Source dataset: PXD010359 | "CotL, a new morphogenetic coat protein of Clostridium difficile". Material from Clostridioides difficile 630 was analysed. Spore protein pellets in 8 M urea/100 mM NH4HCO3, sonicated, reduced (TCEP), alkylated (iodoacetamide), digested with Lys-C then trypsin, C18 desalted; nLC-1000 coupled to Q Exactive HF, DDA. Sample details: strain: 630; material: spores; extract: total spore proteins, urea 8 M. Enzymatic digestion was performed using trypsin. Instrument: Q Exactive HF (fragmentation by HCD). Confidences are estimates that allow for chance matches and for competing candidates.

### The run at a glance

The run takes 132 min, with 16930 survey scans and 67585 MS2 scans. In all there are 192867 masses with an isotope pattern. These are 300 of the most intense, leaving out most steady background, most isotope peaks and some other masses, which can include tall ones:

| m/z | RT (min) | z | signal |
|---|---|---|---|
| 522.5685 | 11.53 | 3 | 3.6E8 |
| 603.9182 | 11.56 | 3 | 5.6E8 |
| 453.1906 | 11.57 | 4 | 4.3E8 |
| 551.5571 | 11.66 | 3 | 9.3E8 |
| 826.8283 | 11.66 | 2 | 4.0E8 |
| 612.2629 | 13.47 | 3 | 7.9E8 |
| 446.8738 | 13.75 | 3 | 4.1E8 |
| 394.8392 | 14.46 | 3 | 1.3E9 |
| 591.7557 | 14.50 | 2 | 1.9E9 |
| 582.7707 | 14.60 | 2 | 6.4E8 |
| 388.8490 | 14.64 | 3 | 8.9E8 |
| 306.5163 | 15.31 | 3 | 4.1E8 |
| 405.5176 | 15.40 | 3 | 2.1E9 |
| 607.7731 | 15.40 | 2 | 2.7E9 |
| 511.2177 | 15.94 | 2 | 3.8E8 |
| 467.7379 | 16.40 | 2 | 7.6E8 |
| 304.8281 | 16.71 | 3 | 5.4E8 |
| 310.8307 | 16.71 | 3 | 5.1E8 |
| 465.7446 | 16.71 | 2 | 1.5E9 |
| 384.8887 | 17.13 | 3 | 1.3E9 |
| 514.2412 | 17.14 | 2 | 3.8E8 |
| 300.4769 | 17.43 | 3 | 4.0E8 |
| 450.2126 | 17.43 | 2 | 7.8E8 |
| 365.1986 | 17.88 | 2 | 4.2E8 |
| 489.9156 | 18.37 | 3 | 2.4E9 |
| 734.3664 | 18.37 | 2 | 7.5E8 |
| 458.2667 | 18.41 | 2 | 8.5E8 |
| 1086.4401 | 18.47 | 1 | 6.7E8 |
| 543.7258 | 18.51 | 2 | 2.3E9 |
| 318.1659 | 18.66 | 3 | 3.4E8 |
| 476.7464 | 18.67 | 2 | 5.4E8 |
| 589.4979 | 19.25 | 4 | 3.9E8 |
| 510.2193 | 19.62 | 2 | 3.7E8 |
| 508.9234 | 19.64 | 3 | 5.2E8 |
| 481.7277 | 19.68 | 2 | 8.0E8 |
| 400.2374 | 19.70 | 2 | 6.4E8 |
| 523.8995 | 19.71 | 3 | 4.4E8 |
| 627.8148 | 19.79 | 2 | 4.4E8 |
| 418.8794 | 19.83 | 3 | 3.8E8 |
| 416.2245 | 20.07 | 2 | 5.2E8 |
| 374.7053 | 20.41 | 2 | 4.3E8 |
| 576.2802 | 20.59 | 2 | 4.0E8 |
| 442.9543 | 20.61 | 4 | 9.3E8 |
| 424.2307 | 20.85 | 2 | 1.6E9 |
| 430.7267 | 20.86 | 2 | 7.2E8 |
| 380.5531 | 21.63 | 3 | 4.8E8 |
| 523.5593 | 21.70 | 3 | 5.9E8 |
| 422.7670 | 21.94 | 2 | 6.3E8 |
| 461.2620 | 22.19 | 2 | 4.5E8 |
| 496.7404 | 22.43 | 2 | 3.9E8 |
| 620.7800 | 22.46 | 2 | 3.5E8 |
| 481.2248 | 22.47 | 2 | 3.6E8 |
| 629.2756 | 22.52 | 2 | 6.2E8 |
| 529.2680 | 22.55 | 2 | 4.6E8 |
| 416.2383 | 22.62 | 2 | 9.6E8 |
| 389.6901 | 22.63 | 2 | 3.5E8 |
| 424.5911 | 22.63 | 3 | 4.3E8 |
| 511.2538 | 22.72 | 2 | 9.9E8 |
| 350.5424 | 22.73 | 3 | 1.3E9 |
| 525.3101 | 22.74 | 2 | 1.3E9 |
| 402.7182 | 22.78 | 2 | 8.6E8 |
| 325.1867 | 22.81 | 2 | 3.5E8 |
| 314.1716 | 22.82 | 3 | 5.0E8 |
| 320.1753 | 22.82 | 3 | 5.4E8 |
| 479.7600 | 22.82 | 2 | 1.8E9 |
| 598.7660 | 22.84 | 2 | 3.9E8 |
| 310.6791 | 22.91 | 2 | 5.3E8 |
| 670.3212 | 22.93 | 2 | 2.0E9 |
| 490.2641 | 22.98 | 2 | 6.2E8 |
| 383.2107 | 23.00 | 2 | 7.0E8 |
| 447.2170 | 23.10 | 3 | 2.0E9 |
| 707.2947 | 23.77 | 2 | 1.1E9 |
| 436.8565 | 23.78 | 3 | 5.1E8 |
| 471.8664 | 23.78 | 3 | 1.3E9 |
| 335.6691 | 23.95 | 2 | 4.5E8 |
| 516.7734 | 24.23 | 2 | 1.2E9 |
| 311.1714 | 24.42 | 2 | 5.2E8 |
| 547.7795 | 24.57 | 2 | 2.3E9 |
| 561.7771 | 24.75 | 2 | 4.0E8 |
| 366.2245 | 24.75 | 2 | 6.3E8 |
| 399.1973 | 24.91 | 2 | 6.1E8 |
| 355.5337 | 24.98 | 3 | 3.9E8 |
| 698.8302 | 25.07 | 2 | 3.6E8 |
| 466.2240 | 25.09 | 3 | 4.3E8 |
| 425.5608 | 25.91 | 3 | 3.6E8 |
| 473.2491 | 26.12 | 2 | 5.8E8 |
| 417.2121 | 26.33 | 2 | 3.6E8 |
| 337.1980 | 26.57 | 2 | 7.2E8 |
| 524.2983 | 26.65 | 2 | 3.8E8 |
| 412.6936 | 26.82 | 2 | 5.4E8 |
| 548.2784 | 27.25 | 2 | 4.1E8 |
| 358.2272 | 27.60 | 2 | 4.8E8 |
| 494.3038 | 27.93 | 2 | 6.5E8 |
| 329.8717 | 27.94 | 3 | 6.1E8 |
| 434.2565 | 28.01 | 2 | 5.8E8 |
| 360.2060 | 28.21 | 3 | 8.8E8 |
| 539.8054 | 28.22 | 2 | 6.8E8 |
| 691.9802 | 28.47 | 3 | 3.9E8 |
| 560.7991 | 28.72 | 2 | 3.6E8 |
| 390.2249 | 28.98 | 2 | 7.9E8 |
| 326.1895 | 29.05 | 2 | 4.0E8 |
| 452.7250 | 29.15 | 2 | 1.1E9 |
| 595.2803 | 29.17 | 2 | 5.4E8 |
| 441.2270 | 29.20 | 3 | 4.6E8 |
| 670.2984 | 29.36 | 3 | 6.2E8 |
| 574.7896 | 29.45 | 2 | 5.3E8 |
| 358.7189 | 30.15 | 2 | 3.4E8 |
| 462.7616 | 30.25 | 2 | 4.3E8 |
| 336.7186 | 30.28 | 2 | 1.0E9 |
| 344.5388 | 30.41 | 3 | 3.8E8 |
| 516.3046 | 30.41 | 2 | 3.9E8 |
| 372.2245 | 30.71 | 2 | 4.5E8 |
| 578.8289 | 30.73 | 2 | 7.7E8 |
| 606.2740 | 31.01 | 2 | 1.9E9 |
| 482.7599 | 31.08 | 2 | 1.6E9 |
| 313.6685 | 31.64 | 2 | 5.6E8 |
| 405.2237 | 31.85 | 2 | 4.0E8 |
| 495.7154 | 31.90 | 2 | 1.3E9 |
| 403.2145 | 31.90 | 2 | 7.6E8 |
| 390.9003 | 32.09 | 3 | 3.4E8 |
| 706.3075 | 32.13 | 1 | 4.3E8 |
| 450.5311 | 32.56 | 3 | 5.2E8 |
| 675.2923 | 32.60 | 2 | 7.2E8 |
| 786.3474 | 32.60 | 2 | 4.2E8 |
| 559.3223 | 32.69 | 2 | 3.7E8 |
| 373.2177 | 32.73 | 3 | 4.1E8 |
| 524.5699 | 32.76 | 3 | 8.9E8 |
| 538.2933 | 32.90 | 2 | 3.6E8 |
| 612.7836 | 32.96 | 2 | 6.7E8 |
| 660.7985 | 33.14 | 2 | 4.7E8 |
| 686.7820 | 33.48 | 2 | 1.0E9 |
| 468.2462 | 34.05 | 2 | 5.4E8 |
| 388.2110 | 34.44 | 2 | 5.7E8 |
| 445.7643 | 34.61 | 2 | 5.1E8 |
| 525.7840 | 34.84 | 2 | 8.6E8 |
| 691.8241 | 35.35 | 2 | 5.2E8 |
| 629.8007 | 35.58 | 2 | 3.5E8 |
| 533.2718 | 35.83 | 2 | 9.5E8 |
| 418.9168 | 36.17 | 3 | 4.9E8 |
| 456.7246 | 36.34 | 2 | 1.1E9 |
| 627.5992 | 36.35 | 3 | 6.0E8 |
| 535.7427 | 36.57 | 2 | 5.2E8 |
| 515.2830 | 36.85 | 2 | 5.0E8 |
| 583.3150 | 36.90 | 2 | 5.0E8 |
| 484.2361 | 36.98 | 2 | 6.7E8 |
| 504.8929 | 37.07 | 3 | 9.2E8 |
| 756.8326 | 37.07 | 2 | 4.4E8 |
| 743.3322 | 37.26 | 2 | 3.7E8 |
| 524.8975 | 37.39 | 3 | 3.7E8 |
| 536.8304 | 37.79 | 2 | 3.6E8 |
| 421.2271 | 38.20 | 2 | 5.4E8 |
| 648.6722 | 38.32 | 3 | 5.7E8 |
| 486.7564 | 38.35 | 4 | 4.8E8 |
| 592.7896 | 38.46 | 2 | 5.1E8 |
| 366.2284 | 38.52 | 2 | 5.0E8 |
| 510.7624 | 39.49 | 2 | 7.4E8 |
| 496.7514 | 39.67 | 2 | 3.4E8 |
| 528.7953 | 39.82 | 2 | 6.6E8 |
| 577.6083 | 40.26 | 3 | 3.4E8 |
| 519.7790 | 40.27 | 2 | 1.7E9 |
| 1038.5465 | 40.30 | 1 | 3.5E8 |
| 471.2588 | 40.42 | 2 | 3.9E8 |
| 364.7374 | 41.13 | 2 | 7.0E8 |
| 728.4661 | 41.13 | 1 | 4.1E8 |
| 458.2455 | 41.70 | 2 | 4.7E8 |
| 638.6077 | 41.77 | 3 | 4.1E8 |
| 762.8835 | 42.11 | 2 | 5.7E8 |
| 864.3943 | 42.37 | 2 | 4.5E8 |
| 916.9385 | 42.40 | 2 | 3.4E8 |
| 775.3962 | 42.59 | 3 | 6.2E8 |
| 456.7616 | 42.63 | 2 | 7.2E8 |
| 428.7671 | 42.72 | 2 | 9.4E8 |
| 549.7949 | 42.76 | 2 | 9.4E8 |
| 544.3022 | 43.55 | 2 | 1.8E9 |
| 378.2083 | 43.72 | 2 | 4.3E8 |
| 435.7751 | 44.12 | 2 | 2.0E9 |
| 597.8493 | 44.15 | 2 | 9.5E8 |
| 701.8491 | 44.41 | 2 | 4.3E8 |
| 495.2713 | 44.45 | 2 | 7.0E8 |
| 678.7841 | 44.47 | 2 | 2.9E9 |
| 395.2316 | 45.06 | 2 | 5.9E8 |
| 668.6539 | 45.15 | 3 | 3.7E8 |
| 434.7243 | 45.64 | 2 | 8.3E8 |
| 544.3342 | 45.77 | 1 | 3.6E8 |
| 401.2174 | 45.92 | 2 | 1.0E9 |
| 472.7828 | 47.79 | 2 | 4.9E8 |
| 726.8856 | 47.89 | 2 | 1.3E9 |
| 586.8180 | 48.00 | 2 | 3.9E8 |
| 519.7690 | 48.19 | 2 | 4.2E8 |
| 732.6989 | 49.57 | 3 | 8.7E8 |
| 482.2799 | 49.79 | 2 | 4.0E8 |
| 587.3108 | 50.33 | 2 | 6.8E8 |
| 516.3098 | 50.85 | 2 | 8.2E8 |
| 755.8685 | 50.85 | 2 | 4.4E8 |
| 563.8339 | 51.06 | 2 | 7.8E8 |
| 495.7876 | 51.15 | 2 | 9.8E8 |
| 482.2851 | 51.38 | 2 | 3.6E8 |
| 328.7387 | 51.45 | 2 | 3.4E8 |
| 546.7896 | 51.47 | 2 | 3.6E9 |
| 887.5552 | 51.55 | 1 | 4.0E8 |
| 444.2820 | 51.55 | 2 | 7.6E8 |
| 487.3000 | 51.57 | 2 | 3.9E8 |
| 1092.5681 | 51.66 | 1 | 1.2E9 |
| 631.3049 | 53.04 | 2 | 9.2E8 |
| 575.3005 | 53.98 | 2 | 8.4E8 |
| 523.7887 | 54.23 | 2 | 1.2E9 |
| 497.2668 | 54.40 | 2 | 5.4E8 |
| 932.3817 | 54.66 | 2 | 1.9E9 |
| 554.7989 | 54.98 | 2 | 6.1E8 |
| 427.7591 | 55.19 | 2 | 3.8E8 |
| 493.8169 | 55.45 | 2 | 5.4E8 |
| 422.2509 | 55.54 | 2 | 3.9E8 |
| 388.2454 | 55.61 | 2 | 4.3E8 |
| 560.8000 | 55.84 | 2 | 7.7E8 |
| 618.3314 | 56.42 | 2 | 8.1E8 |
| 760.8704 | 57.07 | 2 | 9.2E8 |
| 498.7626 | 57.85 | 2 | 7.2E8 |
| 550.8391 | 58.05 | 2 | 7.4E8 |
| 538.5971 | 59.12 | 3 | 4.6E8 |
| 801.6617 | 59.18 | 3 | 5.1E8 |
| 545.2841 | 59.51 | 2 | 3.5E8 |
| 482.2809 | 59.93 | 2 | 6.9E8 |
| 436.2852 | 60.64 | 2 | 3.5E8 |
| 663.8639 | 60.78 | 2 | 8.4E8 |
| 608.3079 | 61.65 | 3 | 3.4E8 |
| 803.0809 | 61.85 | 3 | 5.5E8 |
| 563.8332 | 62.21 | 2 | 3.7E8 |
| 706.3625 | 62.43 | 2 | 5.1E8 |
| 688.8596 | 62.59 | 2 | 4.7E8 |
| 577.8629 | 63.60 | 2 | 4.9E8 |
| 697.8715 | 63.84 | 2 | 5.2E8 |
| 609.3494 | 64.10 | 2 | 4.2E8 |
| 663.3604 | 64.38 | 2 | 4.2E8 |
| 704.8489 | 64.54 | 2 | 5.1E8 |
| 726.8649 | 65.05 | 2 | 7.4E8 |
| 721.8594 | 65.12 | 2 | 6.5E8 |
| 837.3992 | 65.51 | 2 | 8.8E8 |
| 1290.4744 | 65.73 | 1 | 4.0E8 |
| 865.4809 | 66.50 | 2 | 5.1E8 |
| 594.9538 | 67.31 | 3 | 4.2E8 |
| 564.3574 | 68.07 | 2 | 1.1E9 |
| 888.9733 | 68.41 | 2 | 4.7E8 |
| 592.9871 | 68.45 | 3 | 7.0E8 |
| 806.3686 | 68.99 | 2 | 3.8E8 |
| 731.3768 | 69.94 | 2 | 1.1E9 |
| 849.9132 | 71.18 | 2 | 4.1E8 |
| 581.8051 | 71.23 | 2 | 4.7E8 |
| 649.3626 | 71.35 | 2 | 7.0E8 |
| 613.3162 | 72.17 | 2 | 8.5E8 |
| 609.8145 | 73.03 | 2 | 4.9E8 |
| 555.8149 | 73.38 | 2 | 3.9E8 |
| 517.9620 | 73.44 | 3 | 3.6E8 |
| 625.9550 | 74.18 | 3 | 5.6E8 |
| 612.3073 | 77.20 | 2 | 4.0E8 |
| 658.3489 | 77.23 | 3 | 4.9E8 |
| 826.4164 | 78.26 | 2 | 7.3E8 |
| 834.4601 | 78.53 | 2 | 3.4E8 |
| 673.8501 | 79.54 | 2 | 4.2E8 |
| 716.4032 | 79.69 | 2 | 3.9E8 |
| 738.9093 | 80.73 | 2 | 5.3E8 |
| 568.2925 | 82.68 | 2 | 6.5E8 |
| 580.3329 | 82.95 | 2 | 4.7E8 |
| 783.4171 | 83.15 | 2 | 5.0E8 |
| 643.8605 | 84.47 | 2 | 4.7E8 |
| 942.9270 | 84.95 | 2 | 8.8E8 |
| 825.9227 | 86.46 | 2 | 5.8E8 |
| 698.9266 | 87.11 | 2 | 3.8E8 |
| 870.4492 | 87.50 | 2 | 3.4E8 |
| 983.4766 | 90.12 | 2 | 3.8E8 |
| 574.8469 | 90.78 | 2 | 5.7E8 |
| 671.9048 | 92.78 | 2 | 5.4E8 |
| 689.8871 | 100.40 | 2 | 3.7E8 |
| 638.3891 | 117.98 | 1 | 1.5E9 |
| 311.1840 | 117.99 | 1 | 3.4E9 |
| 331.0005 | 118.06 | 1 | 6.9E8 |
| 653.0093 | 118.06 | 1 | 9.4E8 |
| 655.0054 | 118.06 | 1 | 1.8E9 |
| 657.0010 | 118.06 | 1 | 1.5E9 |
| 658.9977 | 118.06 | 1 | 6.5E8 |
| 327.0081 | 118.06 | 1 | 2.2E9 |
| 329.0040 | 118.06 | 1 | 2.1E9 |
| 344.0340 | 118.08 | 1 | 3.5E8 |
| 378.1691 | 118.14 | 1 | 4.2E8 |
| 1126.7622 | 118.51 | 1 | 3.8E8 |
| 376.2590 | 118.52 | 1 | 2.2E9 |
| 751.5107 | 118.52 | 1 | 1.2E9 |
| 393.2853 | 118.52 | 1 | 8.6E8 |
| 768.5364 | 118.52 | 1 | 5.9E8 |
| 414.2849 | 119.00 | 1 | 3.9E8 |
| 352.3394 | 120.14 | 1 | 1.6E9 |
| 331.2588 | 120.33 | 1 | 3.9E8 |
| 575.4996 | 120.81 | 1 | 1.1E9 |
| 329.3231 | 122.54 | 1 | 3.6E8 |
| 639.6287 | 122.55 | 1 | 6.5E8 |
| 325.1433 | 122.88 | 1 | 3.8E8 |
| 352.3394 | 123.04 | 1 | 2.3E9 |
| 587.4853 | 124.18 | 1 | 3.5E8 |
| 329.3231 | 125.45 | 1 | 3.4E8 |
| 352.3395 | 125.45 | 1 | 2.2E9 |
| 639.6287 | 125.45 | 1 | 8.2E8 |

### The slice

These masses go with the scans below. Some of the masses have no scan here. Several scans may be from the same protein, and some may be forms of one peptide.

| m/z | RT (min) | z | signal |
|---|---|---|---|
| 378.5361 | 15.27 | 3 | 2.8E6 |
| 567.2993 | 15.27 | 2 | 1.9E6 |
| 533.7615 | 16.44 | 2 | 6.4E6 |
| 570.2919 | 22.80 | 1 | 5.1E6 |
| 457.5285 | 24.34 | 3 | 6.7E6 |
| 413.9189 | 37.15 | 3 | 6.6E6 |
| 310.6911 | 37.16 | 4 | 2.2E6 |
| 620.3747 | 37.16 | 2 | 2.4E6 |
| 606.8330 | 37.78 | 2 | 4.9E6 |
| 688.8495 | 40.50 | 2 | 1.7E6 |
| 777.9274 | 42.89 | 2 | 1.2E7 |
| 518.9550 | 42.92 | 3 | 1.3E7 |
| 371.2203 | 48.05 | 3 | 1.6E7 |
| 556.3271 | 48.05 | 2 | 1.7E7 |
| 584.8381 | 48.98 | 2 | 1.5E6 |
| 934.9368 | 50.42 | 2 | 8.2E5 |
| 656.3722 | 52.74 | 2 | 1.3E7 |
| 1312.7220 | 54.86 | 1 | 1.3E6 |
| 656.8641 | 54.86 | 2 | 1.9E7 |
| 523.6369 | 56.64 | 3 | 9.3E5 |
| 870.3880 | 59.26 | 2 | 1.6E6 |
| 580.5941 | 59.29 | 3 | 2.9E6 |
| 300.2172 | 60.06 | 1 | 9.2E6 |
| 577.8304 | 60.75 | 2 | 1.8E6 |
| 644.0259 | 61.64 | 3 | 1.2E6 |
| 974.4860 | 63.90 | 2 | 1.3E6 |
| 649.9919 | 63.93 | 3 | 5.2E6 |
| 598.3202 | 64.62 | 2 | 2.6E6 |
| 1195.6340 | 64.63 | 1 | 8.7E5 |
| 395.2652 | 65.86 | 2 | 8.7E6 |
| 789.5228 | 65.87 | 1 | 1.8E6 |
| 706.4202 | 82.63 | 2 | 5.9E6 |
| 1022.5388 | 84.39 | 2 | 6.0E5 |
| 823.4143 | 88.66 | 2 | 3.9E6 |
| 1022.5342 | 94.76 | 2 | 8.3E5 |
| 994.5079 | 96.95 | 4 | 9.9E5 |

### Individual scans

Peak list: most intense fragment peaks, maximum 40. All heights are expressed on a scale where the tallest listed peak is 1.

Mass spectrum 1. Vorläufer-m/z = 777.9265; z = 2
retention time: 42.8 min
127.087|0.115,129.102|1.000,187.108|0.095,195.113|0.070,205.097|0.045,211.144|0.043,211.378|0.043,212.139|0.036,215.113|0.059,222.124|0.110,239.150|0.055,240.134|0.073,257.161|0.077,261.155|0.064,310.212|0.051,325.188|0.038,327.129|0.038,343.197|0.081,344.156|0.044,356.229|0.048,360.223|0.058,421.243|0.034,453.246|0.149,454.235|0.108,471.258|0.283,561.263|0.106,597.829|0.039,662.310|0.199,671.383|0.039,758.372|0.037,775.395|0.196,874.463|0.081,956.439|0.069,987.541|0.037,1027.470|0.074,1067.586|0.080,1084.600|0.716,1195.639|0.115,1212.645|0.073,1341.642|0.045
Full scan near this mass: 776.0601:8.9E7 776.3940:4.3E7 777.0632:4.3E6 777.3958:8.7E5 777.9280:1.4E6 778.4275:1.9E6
Peptide call: DVKQPLVLTGNENK
Estimated probability: 99%
Assigned peaks:
- 261.16: y2
- 561.26: y5
- 662.31: y6
- 775.40: y7
- 874.46: y8
- 987.54: y9
- 1084.60: y10
- 343.20: b3
- 471.26: b4
- 129.10: y1-H2O
- 758.37: y7-NH3
- 1195.64: y11-NH3
- 597.83: y11-H2O^2
- 325.19: b3-H2O
- 453.25: b4-H2O
- 187.11: a2
- 211.14: internal PL
- 257.16: internal KQ
- 310.21: internal PLV
- 356.23: internal VKQ

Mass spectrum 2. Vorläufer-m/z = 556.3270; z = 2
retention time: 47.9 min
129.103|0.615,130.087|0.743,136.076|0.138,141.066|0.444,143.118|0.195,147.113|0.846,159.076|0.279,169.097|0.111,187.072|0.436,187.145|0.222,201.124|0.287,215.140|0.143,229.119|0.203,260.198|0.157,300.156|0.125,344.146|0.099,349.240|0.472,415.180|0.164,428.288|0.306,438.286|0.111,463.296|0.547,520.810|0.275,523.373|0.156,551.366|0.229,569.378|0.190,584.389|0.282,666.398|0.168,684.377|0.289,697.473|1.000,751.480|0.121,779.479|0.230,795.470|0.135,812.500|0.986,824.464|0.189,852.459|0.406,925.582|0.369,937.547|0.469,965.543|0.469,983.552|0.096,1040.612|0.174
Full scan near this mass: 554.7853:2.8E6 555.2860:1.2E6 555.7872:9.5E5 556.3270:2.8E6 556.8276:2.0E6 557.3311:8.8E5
Peptide call: ADLDLRPALK
Estimated probability: 99%
Assigned peaks:
- 147.11: y1
- 260.20: y2
- 428.29: y4
- 584.39: y5
- 697.47: y6
- 349.24: y6^2
- 812.50: y7
- 925.58: y8
- 463.30: y8^2
- 1040.61: y9
- 520.81: y9^2
- 187.07: b2
- 300.16: b3
- 415.18: b4
- 852.46: b8
- 965.54: b9
- 129.10: y1-H2O
- 130.09: y1-NH3
- 795.47: y7-NH3
- 159.08: a2
- 824.46: a8
- 937.55: a9
- 169.10: internal PA
- 201.12: internal DL-CO
- 229.12: internal DL
- 344.15: internal DLD
- 438.29: internal LRPA

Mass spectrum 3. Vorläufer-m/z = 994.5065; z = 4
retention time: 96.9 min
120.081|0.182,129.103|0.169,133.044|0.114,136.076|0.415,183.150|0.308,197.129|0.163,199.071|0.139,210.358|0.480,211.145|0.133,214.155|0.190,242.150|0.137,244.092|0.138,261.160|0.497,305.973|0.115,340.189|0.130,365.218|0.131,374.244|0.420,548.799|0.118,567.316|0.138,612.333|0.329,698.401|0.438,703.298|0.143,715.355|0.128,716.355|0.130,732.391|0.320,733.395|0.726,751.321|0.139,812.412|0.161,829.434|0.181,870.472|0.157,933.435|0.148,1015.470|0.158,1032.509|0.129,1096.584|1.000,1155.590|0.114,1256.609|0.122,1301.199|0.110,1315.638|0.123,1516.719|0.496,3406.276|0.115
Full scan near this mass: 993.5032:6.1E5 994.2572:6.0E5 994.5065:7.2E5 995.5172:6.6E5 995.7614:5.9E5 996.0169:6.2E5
Peptide call: QLSEFDVNVVNEPIVVDKNIITSYC(cam)PETAPHVAFK via the M+2 peak
Estimated probability: 45%
Could also be: QLSEFDVNVVN(deam)EPIVVDKNIITSYC(cam)PETAPHVAFK via the M+1 peak - 5%; QLSEFDVNVVNEPIVVDKN(deam)IITSYC(cam)PETAPHVAFK via the M+1 peak - 5%; something else - 45%
The extra dalton could be deamidation or an isotope peak.
Assigned peaks (top candidate):
- 365.22: y3
- 698.40: y6
- 870.47: y8
- 1096.58: y10
- 548.80: y10^2
- 1256.61: y11
- 242.15: b2
- 933.44: b8
- 1032.51: b9
- 129.10: y1-H2O
- 703.30: b6-NH3
- 1015.47: b9-NH3
- 214.16: a2
- 340.19: internal EPI
- 120.08: imm(F)
- 133.04: imm(C(cam))
- 136.08: imm(Y)

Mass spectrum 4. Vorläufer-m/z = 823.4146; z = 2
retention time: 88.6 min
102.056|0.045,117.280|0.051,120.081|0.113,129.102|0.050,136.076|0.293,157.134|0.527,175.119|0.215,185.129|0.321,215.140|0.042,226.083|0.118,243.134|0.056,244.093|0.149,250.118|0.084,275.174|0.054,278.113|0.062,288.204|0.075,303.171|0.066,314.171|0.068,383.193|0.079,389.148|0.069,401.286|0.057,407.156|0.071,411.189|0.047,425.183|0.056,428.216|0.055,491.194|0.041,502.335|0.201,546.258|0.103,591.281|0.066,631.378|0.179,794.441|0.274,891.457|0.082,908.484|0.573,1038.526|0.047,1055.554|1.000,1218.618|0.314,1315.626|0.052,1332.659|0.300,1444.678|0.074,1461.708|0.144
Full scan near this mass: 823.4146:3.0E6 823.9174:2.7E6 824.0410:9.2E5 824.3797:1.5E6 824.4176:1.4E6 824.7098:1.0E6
Peptide call: ALENYFNYETLIR
Estimated probability: 99%
Assigned peaks:
- 175.12: y1
- 288.20: y2
- 401.29: y3
- 502.34: y4
- 631.38: y5
- 794.44: y6
- 908.48: y7
- 1055.55: y8
- 1218.62: y9
- 1332.66: y10
- 1461.71: y11
- 185.13: b2
- 314.17: b3
- 428.22: b4
- 591.28: b5
- 891.46: y7-NH3
- 1038.53: y8-NH3
- 1315.63: y10-NH3
- 1444.68: y11-NH3
- 411.19: b4-NH3
- 157.13: a2
- 215.14: internal TL
- 226.08: internal EN-H2O
- 243.13: internal LE
- 244.09: internal EN
- 250.12: internal NY-CO
- 278.11: internal NY
- 389.15: internal ENY-H2O
- 407.16: internal ENY
- 425.18: internal NYF
- 102.06: imm(E)
- 120.08: imm(F)
- 136.08: imm(Y)

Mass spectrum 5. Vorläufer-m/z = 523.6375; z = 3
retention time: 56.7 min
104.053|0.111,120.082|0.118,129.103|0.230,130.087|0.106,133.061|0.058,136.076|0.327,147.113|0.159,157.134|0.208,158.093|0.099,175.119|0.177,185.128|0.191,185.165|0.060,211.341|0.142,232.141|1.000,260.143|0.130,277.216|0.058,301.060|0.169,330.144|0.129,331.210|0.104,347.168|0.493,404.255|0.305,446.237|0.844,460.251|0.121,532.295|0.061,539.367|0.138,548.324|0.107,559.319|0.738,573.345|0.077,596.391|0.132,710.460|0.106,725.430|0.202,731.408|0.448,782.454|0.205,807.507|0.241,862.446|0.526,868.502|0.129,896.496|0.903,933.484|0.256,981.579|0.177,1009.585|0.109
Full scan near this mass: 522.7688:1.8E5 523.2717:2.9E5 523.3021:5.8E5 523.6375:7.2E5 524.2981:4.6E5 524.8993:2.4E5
Peptide call: VRLVAGEGNILVN(deam)GR via the M+1 peak
Estimated probability: 90%
Assigned peaks:
- 175.12: y1
- 232.14: y2
- 347.17: y3
- 446.24: y4
- 559.32: y5
- 539.37: b5
- 596.39: b6
- 725.43: b7
- 782.45: b8
- 896.50: b9
- 1009.59: b10
- 158.09: y1-NH3
- 330.14: y3-NH3
- 868.50: a9

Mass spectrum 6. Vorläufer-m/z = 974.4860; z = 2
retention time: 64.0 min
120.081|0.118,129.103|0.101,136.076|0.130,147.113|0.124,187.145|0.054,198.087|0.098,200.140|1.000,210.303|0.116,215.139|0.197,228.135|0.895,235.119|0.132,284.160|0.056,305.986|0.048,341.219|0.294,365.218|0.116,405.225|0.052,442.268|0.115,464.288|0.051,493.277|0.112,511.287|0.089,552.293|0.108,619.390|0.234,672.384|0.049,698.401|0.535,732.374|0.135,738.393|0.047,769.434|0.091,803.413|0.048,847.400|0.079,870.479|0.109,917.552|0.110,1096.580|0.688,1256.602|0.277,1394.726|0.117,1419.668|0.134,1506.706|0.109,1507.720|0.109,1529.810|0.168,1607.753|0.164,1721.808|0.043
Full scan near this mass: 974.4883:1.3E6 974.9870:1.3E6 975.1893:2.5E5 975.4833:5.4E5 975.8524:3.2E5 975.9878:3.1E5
Peptide call: NIITSYC(cam)PETAPHVAFK
Estimated probability: 99%
Assigned peaks:
- 147.11: y1
- 365.22: y3
- 464.29: y4
- 698.40: y6
- 769.43: y7
- 870.48: y8
- 1096.58: y10
- 1256.60: y11
- 1419.67: y12
- 1506.71: y13
- 1607.75: y14
- 228.14: b2
- 341.22: b3
- 442.27: b4
- 129.10: y1-H2O
- 511.29: b5-H2O
- 200.14: a2
- 187.15: internal IT-CO
- 215.14: internal IT
- 235.12: internal PH
- 405.23: internal APHV
- 552.29: internal PHVAF
- 120.08: imm(F)
- 136.08: imm(Y)
- 1507.72: y13 isotope

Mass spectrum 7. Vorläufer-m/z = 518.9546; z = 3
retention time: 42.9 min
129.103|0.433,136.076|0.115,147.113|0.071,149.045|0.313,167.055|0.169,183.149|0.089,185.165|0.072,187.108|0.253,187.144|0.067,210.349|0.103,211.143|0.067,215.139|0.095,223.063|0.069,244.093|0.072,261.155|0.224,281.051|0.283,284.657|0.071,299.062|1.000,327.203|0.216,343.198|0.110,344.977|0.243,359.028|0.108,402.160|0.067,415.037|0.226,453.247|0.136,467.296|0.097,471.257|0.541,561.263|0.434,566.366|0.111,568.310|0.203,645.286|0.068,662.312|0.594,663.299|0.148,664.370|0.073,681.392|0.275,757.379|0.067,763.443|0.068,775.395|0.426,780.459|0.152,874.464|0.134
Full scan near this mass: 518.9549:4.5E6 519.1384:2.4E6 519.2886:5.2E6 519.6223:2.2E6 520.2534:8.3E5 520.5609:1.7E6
The same neutral mass as scan 1, at another charge and at about the same time. Recurring here: that scan's b3, b4, y2, y5, y6, y7 and y8.
Peptide call: DVKQPLVLTGNENK
Estimated probability: 99%
Assigned peaks:
- 147.11: y1
- 261.16: y2
- 561.26: y5
- 662.31: y6
- 775.40: y7
- 874.46: y8
- 343.20: b3
- 471.26: b4
- 568.31: b5
- 284.66: b5^2
- 681.39: b6
- 780.46: b7
- 129.10: y1-H2O
- 645.29: y6-NH3
- 757.38: y7-H2O
- 453.25: b4-H2O
- 664.37: b6-NH3
- 187.11: a2
- 183.15: internal PL-CO
- 187.14: internal LT-CO
- 211.14: internal PL
- 215.14: internal LT
- 244.09: internal NE
- 402.16: internal TGNE
- 467.30: internal KQPL

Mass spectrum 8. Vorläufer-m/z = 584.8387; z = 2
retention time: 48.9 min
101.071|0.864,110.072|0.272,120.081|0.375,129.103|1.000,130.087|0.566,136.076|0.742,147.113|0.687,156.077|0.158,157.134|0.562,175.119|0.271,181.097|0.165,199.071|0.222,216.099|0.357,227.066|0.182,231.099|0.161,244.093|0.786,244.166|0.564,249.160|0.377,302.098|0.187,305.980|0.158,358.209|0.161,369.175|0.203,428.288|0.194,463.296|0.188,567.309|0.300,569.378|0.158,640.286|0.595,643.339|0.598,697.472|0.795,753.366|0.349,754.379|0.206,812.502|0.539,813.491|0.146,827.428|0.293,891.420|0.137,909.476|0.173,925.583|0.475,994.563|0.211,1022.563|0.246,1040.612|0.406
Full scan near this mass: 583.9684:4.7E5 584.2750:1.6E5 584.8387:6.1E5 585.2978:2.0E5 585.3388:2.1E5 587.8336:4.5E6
Compared with scan 2, the neutral mass is about 57.02 Da heavier. The peaks in common include scan 2's y1, y4, y6, y7, y8, y8^2 and y9. Shifted by that mass: that scan's b2 to 244.09, b8 to 909.48, b9 to 1022.56.
Peptide call: (cam)-ADLDLRPALK
Estimated probability: 80%
Could also be: something else - 20%
Assigned peaks:
- 147.11: y1
- 428.29: y4
- 697.47: y6
- 812.50: y7
- 925.58: y8
- 463.30: y8^2
- 1040.61: y9
- 244.09: b2
- 909.48: b8
- 1022.56: b9
- 129.10: y1-H2O
- 130.09: y1-NH3
- 101.07: a1
- 216.10: a2
- 994.56: a9

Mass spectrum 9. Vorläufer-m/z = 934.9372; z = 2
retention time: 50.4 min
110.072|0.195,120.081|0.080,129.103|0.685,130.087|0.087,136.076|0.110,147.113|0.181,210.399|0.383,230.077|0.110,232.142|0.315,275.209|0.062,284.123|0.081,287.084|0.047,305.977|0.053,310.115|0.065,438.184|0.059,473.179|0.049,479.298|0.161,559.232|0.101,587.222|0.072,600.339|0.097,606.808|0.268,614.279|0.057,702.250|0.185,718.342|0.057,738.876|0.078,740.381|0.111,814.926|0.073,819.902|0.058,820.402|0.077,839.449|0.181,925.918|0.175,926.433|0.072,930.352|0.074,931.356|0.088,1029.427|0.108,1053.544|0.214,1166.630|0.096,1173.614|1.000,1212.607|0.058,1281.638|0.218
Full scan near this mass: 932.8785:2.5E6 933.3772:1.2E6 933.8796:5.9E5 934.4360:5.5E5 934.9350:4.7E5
Peptide call: NDYGHDIDVVTC(cam)GFKK via the M+1 peak
Estimated probability: 99%
Assigned peaks:
- 147.11: y1
- 275.21: y2
- 479.30: y4
- 740.38: y6
- 839.45: y7
- 1053.54: y9
- 1166.63: y10
- 1281.64: y11
- 819.90: y14^2
- 230.08: b2
- 587.22: b5
- 702.25: b6
- 930.35: b8
- 1029.43: b9
- 129.10: y1-H2O
- 130.09: y1-NH3
- 925.92: precursor-NH3^2
- 310.12: internal GHD
- 473.18: internal DYGH
- 110.07: imm(H)
- 120.08: imm(F)
- 136.08: imm(Y)
- 820.40: y14^2 isotope
- 931.36: b8 isotope

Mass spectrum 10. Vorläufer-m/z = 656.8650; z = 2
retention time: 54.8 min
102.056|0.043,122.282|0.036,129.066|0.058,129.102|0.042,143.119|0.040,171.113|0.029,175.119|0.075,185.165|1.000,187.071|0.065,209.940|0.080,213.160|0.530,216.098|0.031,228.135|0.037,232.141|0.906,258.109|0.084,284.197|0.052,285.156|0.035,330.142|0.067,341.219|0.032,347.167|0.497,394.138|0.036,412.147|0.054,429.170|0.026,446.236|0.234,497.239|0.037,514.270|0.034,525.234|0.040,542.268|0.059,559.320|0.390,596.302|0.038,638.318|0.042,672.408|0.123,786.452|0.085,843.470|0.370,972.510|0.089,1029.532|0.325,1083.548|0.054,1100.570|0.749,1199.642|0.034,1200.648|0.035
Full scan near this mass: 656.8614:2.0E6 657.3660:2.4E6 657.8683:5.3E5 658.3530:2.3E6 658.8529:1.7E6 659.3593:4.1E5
Peptide call: LVAGEGNILVN(deam)GR
Estimated probability: 98%
Assigned peaks:
- 175.12: y1
- 232.14: y2
- 347.17: y3
- 446.24: y4
- 559.32: y5
- 672.41: y6
- 786.45: y7
- 843.47: y8
- 972.51: y9
- 1029.53: y10
- 1100.57: y11
- 1199.64: y12
- 213.16: b2
- 284.20: b3
- 341.22: b4
- 330.14: y3-NH3
- 1083.55: y11-NH3
- 185.17: a2
- 129.07: internal AG
- 143.12: internal VA-CO
- 171.11: internal VA
- 187.07: internal GE
- 228.14: internal NI
- 258.11: internal AGE
- 285.16: internal GNI
- 102.06: imm(E)
- 1200.65: y12 isotope

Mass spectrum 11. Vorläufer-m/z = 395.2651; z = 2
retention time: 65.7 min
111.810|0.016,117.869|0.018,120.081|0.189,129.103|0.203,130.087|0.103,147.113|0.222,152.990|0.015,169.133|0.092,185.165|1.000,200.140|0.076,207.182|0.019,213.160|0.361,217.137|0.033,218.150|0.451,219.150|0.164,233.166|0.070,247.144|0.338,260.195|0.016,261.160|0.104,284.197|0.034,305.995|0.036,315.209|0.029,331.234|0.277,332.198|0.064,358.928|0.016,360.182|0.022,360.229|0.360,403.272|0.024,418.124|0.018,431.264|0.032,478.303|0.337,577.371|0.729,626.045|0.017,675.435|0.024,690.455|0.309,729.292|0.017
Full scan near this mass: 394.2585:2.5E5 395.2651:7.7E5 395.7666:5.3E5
Peptide call: VLVFLAK
Estimated probability: 99%
Assigned peaks:
- 147.11: y1
- 218.15: y2
- 331.23: y3
- 478.30: y4
- 577.37: y5
- 690.46: y6
- 213.16: b2
- 129.10: y1-H2O
- 130.09: y1-NH3
- 200.14: y2-H2O
- 185.17: a2
- 219.15: internal VF-CO
- 233.17: internal FL-CO
- 247.14: internal VF
- 261.16: internal FL
- 332.20: internal FLA
- 360.23: internal LVF
- 431.26: internal VFLA
- 120.08: imm(F)

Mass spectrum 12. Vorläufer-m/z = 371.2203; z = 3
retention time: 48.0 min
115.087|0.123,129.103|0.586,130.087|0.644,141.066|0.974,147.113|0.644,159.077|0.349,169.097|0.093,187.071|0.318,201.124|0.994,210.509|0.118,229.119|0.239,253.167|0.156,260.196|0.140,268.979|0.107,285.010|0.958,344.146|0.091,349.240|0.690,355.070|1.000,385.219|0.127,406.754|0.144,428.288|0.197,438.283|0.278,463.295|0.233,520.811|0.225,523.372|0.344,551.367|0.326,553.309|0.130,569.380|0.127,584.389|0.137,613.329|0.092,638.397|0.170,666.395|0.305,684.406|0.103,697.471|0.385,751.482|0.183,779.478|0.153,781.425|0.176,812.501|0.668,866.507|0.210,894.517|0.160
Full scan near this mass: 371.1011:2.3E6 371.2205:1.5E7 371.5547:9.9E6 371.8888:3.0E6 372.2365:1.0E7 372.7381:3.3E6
Same neutral mass as scan 2, in a different charge state and at about the same time. The peaks in common include that scan's y2, y4, y5, y6, y6^2, y7, y8^2 and y9^2.
Peptide call: ADLDLRPALK
Estimated probability: 99%
Assigned peaks:
- 147.11: y1
- 260.20: y2
- 428.29: y4
- 584.39: y5
- 697.47: y6
- 349.24: y6^2
- 812.50: y7
- 406.75: y7^2
- 463.30: y8^2
- 520.81: y9^2
- 187.07: b2
- 781.43: b7
- 129.10: y1-H2O
- 130.09: y1-NH3
- 159.08: a2
- 344.15: internal DLD
- 385.22: internal DLR
- 438.28: internal LRPA

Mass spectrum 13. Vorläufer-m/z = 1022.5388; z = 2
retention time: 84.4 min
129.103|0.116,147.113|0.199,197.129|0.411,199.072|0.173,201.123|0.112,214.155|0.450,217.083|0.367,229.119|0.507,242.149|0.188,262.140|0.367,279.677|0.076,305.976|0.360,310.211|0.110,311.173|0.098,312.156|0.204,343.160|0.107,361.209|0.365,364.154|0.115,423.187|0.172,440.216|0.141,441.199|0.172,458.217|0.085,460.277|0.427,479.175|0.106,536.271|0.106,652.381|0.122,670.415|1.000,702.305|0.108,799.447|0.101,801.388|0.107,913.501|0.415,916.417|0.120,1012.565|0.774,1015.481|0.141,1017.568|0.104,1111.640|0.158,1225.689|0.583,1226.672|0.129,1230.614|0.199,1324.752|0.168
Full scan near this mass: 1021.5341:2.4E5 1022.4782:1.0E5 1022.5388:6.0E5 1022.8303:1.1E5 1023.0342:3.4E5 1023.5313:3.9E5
Peptide call: QLSEFDVNVVNEPIVVDK
Estimated probability: 90%
Assigned peaks:
- 147.11: y1
- 262.14: y2
- 361.21: y3
- 460.28: y4
- 670.42: y6
- 913.50: y8
- 1012.57: y9
- 1111.64: y10
- 1225.69: y11
- 1324.75: y12
- 242.15: b2
- 129.10: y1-H2O
- 311.17: b3-H2O
- 312.16: b3-NH3
- 440.22: b4-H2O
- 441.20: b4-NH3
- 702.31: b6-H2O
- 801.39: b7-H2O
- 916.42: b8-NH3
- 1015.48: b9-NH3
- 214.16: a2
- 199.07: internal SE-H2O
- 201.12: internal LS
- 217.08: internal SE
- 310.21: internal PIV
- 343.16: internal VNE
- 364.15: internal SEF
- 479.18: internal SEFD

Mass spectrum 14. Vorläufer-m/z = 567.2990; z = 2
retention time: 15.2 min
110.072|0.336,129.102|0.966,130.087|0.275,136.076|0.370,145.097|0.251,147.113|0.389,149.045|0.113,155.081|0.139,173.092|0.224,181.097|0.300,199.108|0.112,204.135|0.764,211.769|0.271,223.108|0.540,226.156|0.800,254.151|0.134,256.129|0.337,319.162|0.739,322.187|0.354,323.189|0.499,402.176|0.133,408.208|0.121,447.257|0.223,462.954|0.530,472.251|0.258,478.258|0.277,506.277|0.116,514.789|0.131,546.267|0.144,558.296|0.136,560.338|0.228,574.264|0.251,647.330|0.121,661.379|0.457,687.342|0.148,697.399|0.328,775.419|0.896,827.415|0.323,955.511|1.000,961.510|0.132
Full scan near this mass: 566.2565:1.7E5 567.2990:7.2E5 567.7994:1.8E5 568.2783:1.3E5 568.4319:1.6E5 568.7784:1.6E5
Peptide call: ATTYHLKN(deam)GK
Estimated probability: 99%
Assigned peaks:
- 147.11: y1
- 204.14: y2
- 319.16: y3
- 447.26: y4
- 560.34: y5
- 697.40: y6
- 961.51: y8
- 173.09: b2
- 574.26: b5
- 687.34: b6
- 129.10: y1-H2O
- 130.09: y1-NH3
- 472.25: y8-H2O^2
- 155.08: b2-H2O
- 256.13: b3-H2O
- 145.10: a2
- 546.27: a5
- 558.30: precursor-H2O^2
- 402.18: internal TYH
- 110.07: imm(H)
- 136.08: imm(Y)

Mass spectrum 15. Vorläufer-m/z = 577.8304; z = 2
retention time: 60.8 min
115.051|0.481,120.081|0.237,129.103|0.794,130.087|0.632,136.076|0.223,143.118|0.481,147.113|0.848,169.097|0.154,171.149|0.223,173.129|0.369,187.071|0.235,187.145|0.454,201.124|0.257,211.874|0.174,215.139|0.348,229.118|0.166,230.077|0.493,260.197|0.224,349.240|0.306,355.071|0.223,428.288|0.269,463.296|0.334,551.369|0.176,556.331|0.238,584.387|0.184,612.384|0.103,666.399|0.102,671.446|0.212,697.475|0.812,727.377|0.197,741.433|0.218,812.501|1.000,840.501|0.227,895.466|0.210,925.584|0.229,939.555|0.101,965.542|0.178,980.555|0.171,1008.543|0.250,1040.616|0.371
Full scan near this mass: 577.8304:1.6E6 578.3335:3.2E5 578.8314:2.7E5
Compared with scan 2, this peptide measures about 43.01 Da heavier. Shared peaks include that scan's y4, y5, y6, y6^2, y7, y8, y8^2 and y9. Moved by the same mass: scan 2's b2 to 230.08, b8 to 895.47, b9 to 1008.54.
Peptide call: (carb)-ADLDLRPALK
Estimated probability: 80%
Could also be: something else - 20%
Assigned peaks:
- 147.11: y1
- 260.20: y2
- 428.29: y4
- 584.39: y5
- 697.48: y6
- 349.24: y6^2
- 812.50: y7
- 925.58: y8
- 463.30: y8^2
- 1040.62: y9
- 115.05: b1
- 230.08: b2
- 727.38: b6
- 895.47: b8
- 1008.54: b9
- 129.10: y1-H2O
- 130.09: y1-NH3
- 980.56: a9
- 169.10: internal PA
- 201.12: internal DL-CO
- 229.12: internal DL

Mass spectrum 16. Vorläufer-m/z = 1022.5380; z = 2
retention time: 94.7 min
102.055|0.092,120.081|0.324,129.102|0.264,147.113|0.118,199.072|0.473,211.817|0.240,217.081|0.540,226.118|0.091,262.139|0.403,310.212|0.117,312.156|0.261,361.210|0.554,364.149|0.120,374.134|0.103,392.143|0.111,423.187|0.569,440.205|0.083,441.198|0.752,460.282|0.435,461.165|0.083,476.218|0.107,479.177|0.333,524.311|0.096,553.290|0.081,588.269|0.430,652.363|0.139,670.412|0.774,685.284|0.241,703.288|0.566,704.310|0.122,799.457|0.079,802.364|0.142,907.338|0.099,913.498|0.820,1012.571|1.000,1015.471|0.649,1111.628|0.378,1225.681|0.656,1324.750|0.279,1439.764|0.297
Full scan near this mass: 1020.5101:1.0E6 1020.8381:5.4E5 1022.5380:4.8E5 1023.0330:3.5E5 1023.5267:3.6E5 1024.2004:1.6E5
Same precursor as scan 13, but 10 min later. Shared peaks include that scan's y3, y4, y6, y8, y9, y10, y11 and y12.
Peptide call: QLSEFDVNVVNEPIVVDK
Estimated probability: 99%
Assigned peaks:
- 147.11: y1
- 262.14: y2
- 361.21: y3
- 460.28: y4
- 670.41: y6
- 799.46: y7
- 913.50: y8
- 1012.57: y9
- 1111.63: y10
- 1225.68: y11
- 1324.75: y12
- 1439.76: y13
- 129.10: y1-H2O
- 312.16: b3-NH3
- 441.20: b4-NH3
- 588.27: b5-NH3
- 703.29: b6-NH3
- 802.36: b7-NH3
- 1015.47: b9-NH3
- 199.07: internal SE-H2O
- 217.08: internal SE
- 310.21: internal PIV
- 364.15: internal SEF
- 374.13: internal EFD-H2O
- 392.14: internal EFD
- 476.22: internal FDVN
- 479.18: internal SEFD
- 524.31: internal PIVVD
- 102.06: imm(E)
- 120.08: imm(F)

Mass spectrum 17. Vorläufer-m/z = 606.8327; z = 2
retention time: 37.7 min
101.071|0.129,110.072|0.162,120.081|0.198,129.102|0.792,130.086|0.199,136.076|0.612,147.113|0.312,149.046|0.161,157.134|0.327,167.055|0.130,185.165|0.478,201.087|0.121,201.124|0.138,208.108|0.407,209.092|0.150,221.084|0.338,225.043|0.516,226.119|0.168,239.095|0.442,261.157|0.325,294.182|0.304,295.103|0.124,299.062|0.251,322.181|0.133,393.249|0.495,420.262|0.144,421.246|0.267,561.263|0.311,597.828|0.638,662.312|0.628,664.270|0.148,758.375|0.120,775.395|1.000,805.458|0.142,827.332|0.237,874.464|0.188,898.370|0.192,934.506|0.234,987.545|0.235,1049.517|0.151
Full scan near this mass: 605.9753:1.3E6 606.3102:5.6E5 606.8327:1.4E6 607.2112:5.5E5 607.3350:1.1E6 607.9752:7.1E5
Relative to scan 1, the neutral mass is about 342.19 Da lighter. Shared peaks include scan 1's y2, y5, y6, y7, y8 and y9.
Peptide call: QPLVLTGNENK
Estimated probability: 99%
Assigned peaks:
- 147.11: y1
- 261.16: y2
- 561.26: y5
- 662.31: y6
- 775.40: y7
- 874.46: y8
- 987.55: y9
- 226.12: b2
- 129.10: y1-H2O
- 130.09: y1-NH3
- 758.38: y7-NH3
- 208.11: b2-H2O
- 209.09: b2-NH3
- 322.18: b3-NH3
- 420.26: b4-H2O
- 421.25: b4-NH3
- 805.46: b8-H2O
- 934.51: b9-H2O
- 101.07: a1
- 597.83: precursor-H2O^2

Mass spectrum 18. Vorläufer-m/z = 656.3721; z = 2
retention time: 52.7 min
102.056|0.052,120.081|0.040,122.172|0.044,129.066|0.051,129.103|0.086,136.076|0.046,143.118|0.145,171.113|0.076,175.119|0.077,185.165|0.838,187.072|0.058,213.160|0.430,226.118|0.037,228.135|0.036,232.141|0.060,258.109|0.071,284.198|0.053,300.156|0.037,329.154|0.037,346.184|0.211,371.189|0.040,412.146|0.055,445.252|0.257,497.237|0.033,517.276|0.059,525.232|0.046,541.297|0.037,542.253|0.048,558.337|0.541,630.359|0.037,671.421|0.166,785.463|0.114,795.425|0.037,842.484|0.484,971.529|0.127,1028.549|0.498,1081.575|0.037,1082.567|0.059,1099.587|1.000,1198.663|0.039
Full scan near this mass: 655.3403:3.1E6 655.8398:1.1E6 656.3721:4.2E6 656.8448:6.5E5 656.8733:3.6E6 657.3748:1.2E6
Relative to scan 10, the neutral mass is about 0.99 Da lighter. The peaks in common include that scan's b2, b3, y1 and y2. Moved by the same mass: scan 10's y3 to 346.18, y4 to 445.25, y5 to 558.34, y6 to 671.42, y7 to 785.46.
Peptide call: LVAGEGNILVNGR
Estimated probability: 99%
Assigned peaks:
- 175.12: y1
- 232.14: y2
- 346.18: y3
- 445.25: y4
- 558.34: y5
- 671.42: y6
- 785.46: y7
- 842.48: y8
- 971.53: y9
- 1028.55: y10
- 1099.59: y11
- 1198.66: y12
- 213.16: b2
- 284.20: b3
- 329.15: y3-NH3
- 1081.58: y11-H2O
- 1082.57: y11-NH3
- 541.30: y11-H2O^2
- 185.17: a2
- 129.07: internal AG
- 143.12: internal VA-CO
- 171.11: internal VA
- 187.07: internal GE
- 228.14: internal NI
- 258.11: internal AGE
- 102.06: imm(E)

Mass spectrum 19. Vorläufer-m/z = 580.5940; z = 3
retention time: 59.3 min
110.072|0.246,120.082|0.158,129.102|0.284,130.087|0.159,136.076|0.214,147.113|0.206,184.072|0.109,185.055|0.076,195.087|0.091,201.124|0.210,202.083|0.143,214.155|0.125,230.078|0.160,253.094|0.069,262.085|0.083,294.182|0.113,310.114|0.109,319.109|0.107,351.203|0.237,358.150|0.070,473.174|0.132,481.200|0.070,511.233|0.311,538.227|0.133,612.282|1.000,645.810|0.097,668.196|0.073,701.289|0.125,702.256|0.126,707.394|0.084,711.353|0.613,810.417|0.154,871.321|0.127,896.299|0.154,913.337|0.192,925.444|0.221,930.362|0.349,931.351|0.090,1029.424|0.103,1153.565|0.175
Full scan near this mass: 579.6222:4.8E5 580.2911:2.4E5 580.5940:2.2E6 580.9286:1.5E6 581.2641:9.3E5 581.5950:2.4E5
Peptide call: NDYGHDIDVVTC(cam)GFK
Estimated probability: 99%
Assigned peaks:
- 147.11: y1
- 294.18: y2
- 351.20: y3
- 511.23: y4
- 612.28: y5
- 711.35: y6
- 810.42: y7
- 925.44: y8
- 1153.57: y10
- 645.81: y11^2
- 230.08: b2
- 702.26: b6
- 930.36: b8
- 1029.42: b9
- 129.10: y1-H2O
- 130.09: y1-NH3
- 913.34: b8-NH3
- 202.08: a2
- 195.09: internal GH
- 201.12: internal VT
- 253.09: internal HD
- 262.09: internal TC(cam)
- 310.11: internal GHD
- 319.11: internal TC(cam)G
- 358.15: internal YGH
- 110.07: imm(H)
- 120.08: imm(F)
- 136.08: imm(Y)

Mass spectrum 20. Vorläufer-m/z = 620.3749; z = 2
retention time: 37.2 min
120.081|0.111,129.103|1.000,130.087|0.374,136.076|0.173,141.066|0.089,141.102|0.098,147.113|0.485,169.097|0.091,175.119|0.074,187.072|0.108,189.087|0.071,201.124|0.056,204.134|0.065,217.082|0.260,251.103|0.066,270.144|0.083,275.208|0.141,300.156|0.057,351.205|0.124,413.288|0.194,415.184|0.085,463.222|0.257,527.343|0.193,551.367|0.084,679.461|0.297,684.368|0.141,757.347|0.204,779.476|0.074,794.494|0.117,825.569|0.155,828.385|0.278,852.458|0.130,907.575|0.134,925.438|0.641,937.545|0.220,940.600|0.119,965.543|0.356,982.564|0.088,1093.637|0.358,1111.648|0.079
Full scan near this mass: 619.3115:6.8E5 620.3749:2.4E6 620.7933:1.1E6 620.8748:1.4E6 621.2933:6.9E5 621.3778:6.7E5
Compared with scan 2, this peptide measures about 128.10 Da heavier. The peaks in common include that scan's b2, b3, b4, b8, b9 and y1. Shifted by that mass, divided by the ion's charge: that scan's y6 to 825.57 (y7 here), y6^2 to 413.29 (y7^2 here), y7 to 940.60 (y8 here), y8^2 to 527.34 (y9^2 here).
Peptide call: ADLDLRPALKK
Estimated probability: 99%
Assigned peaks:
- 147.11: y1
- 275.21: y2
- 825.57: y7
- 413.29: y7^2
- 940.60: y8
- 527.34: y9^2
- 187.07: b2
- 300.16: b3
- 415.18: b4
- 684.37: b6
- 852.46: b8
- 965.54: b9
- 1093.64: b10
- 129.10: y1-H2O
- 130.09: y1-NH3
- 937.55: a9

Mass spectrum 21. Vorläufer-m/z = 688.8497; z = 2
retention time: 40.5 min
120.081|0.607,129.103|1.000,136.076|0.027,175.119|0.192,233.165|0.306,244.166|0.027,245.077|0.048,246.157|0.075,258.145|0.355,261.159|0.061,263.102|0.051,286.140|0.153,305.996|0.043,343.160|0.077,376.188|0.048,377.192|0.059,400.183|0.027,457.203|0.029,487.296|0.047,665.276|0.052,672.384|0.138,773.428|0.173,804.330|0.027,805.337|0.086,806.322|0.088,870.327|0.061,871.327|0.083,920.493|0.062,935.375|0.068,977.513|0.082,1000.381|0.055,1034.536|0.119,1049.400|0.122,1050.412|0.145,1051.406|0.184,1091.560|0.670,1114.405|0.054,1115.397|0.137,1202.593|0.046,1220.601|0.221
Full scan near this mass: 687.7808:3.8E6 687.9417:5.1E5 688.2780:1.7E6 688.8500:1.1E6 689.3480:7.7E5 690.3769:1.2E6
Peptide call: (cam)-VEGGGFTGQAGAIR
Estimated probability: 85%
Could also be: something else - 15%
Assigned peaks:
- 175.12: y1
- 487.30: y5
- 672.38: y7
- 773.43: y8
- 920.49: y9
- 977.51: y10
- 1034.54: y11
- 1091.56: y12
- 1220.60: y13
- 286.14: b2
- 343.16: b3
- 400.18: b4
- 457.20: b5
- 1202.59: b13
- 129.10: a1
- 258.15: a2
- 120.08: imm(F)

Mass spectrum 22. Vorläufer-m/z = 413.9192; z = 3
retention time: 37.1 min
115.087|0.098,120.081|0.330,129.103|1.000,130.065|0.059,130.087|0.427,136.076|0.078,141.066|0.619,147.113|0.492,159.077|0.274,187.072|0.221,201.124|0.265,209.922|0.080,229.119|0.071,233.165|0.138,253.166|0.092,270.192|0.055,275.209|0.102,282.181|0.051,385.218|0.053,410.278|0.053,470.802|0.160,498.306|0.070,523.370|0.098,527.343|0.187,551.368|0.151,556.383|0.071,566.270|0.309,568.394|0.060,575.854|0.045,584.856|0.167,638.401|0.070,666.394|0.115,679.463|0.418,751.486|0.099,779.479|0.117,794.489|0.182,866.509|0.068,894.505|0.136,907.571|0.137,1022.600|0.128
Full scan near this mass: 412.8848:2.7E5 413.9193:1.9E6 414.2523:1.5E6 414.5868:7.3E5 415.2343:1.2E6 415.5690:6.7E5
Same neutral mass as scan 20, at another charge and at about the same time. Recurring here: that scan's b2, y1, y2 and y9^2.
Peptide call: ADLDLRPALKK
Estimated probability: 99%
Assigned peaks:
- 147.11: y1
- 275.21: y2
- 556.38: y5
- 470.80: y8^2
- 527.34: y9^2
- 584.86: y10^2
- 187.07: b2
- 129.10: y1-H2O
- 130.09: y1-NH3
- 575.85: y10-H2O^2
- 159.08: a2
- 282.18: internal PAL
- 385.22: internal DLR
- 410.28: internal PALK
- 498.31: internal LDLR

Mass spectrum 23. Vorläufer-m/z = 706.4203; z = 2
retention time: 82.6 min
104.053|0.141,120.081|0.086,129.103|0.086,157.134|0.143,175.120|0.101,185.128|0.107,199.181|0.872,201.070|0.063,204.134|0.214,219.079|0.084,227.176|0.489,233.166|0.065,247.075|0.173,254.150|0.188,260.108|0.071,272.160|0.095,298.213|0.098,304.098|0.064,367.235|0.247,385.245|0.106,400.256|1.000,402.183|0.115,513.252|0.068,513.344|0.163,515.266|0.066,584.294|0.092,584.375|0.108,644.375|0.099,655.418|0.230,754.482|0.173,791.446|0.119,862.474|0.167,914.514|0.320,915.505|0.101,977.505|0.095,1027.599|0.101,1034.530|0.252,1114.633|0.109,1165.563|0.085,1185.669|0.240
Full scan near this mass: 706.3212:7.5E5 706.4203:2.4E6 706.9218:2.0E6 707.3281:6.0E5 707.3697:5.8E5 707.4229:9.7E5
Peptide call: IIASIC(cam)VAALPVGK
Estimated probability: 99%
Assigned peaks:
- 204.13: y2
- 400.26: y4
- 513.34: y5
- 584.38: y6
- 655.42: y7
- 754.48: y8
- 914.51: y9
- 1027.60: y10
- 1114.63: y11
- 1185.67: y12
- 227.18: b2
- 298.21: b3
- 385.25: b4
- 129.10: y1-H2O
- 367.24: b4-H2O
- 199.18: a2
- 157.13: internal IA-CO
- 185.13: internal IA
- 254.15: internal PVG
- 260.11: internal C(cam)V
- 272.16: internal IAS
- 402.18: internal C(cam)VAA

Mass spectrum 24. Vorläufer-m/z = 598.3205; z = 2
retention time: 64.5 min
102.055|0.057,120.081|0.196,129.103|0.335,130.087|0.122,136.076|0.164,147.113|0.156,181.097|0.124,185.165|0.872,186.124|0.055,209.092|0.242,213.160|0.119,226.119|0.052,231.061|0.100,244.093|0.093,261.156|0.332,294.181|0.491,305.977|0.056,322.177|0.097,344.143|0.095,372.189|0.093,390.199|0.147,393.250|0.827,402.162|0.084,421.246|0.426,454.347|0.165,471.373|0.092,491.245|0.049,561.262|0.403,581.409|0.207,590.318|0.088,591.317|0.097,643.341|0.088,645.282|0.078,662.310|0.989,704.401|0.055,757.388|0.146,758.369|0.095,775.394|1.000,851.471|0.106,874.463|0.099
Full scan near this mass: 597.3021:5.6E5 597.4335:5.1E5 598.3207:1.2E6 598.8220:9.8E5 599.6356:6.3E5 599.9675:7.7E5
Compared with scan 17, this peptide measures about 17.02 Da lighter. Recurring here: that scan's y1, y2, y5, y6, y7 and y8. Moved by the same mass: that scan's b2 to 209.09.
Peptide call: (pyro)-QPLVLTGNENK
Estimated probability: 99%
Assigned peaks:
- 147.11: y1
- 261.16: y2
- 390.20: y3
- 561.26: y5
- 662.31: y6
- 775.39: y7
- 874.46: y8
- 209.09: b2
- 322.18: b3
- 421.25: b4
- 129.10: y1-H2O
- 130.09: y1-NH3
- 372.19: y3-H2O
- 645.28: y6-NH3
- 757.39: y7-H2O
- 758.37: y7-NH3
- 181.10: a2
- 294.18: a3
- 393.25: a4
- 185.17: internal LV-CO
- 213.16: internal LV
- 244.09: internal NE
- 402.16: internal TGNE
- 102.06: imm(E)

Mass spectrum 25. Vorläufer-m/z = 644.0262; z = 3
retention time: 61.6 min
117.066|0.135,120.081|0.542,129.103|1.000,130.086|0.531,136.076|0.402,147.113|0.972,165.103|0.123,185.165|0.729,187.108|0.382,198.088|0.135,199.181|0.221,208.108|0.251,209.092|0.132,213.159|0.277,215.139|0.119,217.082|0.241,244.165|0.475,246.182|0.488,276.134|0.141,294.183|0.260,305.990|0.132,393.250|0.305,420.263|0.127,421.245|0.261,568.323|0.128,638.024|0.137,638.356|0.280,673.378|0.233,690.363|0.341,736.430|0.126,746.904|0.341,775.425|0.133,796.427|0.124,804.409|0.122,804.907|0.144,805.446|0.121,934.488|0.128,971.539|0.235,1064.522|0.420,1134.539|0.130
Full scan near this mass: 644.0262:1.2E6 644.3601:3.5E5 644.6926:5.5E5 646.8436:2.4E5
Peptide call: QPLVLTGNENKYDVIVK
Estimated probability: 90%
Assigned peaks:
- 147.11: y1
- 246.18: y2
- 736.43: y6
- 690.36: y12^2
- 746.90: y13^2
- 129.10: y1-H2O
- 130.09: y1-NH3
- 208.11: b2-H2O
- 209.09: b2-NH3
- 420.26: b4-H2O
- 421.25: b4-NH3
- 638.02: precursor-H2O^3
- 638.36: precursor-NH3^3
- 185.17: internal LV-CO
- 213.16: internal LV
- 215.14: internal LT
- 136.08: imm(Y)

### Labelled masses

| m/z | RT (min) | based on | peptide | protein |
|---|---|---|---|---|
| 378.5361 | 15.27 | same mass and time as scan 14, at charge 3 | ATTYHLKN(deam)GK | Protease/amidase (Q180K2) |
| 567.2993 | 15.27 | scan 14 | ATTYHLKN(deam)GK | Protease/amidase (Q180K2) |
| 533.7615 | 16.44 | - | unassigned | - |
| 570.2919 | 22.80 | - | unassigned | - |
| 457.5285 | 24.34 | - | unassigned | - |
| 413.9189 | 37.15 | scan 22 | ADLDLRPALKK | rpsI |
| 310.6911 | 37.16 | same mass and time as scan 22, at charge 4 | ADLDLRPALKK | rpsI |
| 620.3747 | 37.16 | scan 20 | ADLDLRPALKK | rpsI |
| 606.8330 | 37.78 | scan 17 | QPLVLTGNENK | rpsI |
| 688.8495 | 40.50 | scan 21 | (cam)-VEGGGFTGQAGAIR | rpsI |
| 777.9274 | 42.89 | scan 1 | DVKQPLVLTGNENK | rpsI |
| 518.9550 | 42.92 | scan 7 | DVKQPLVLTGNENK | rpsI |
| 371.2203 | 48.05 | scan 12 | ADLDLRPALK | rpsI |
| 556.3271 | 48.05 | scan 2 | ADLDLRPALK | rpsI |
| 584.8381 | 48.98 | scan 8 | (cam)-ADLDLRPALK (uncertain) | rpsI, if the peptide is right |
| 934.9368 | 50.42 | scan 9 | NDYGHDIDVVTC(cam)GFKK via the M+1 peak | Protease/amidase (Q180K2) |
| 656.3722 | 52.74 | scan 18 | LVAGEGNILVNGR | rpsI |
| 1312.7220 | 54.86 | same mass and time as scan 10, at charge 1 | LVAGEGNILVN(deam)GR | rpsI |
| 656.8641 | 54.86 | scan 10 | LVAGEGNILVN(deam)GR | rpsI |
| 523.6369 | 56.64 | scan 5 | VRLVAGEGNILVN(deam)GR via the M+1 peak | rpsI |
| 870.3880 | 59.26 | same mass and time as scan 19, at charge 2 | NDYGHDIDVVTC(cam)GFK | Protease/amidase (Q180K2) |
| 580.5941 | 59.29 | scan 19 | NDYGHDIDVVTC(cam)GFK | Protease/amidase (Q180K2) |
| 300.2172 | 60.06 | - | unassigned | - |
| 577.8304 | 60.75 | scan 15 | (carb)-ADLDLRPALK (uncertain) | rpsI, if the peptide is right |
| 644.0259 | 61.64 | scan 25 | QPLVLTGNENKYDVIVK | rpsI |
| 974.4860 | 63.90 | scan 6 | NIITSYC(cam)PETAPHVAFK | Protease/amidase (Q180K2) |
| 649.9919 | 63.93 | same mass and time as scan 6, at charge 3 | NIITSYC(cam)PETAPHVAFK | Protease/amidase (Q180K2) |
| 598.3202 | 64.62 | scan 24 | (pyro)-QPLVLTGNENK | rpsI |
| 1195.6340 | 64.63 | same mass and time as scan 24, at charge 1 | (pyro)-QPLVLTGNENK | rpsI |
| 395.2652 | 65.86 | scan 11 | VLVFLAK | Protease/amidase (Q180K2) |
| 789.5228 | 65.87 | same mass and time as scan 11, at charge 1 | VLVFLAK | Protease/amidase (Q180K2) |
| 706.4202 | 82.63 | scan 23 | IIASIC(cam)VAALPVGK | Protease/amidase (Q180K2) |
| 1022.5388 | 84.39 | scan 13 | QLSEFDVNVVNEPIVVDK | Protease/amidase (Q180K2) |
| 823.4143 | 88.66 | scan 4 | ALENYFNYETLIR | rpsI |
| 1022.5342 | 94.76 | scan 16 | QLSEFDVNVVNEPIVVDK | Protease/amidase (Q180K2) |
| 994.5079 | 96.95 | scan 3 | QLSEFDVNVVNEPIVVDKNIITSYC(cam)PETAPHVAFK via the M+2 peak (only a guess) | Protease/amidase (Q180K2), if the peptide is right |

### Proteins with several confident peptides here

- Scans 1, 2, 4, 5, 7, 10, 12, 17, 18, 20, 21, 22, 24 and 25: 9 peptides of Small ribosomal subunit protein uS9 (rpsI, Q18CJ5). These scans cover residues 19-80 and 90-100 of its 130 residues. Scans 8 and 15 may belong here too.
- Scans 6, 9, 11, 13, 14, 16, 19 and 23: 7 peptides of Protease/amidase (CD630_33570, Q180K2). These scans cover residues 3-9, 28-43, 103-116, 125-134 and 138-172 of its 194 residues. Scan 3 may belong here too.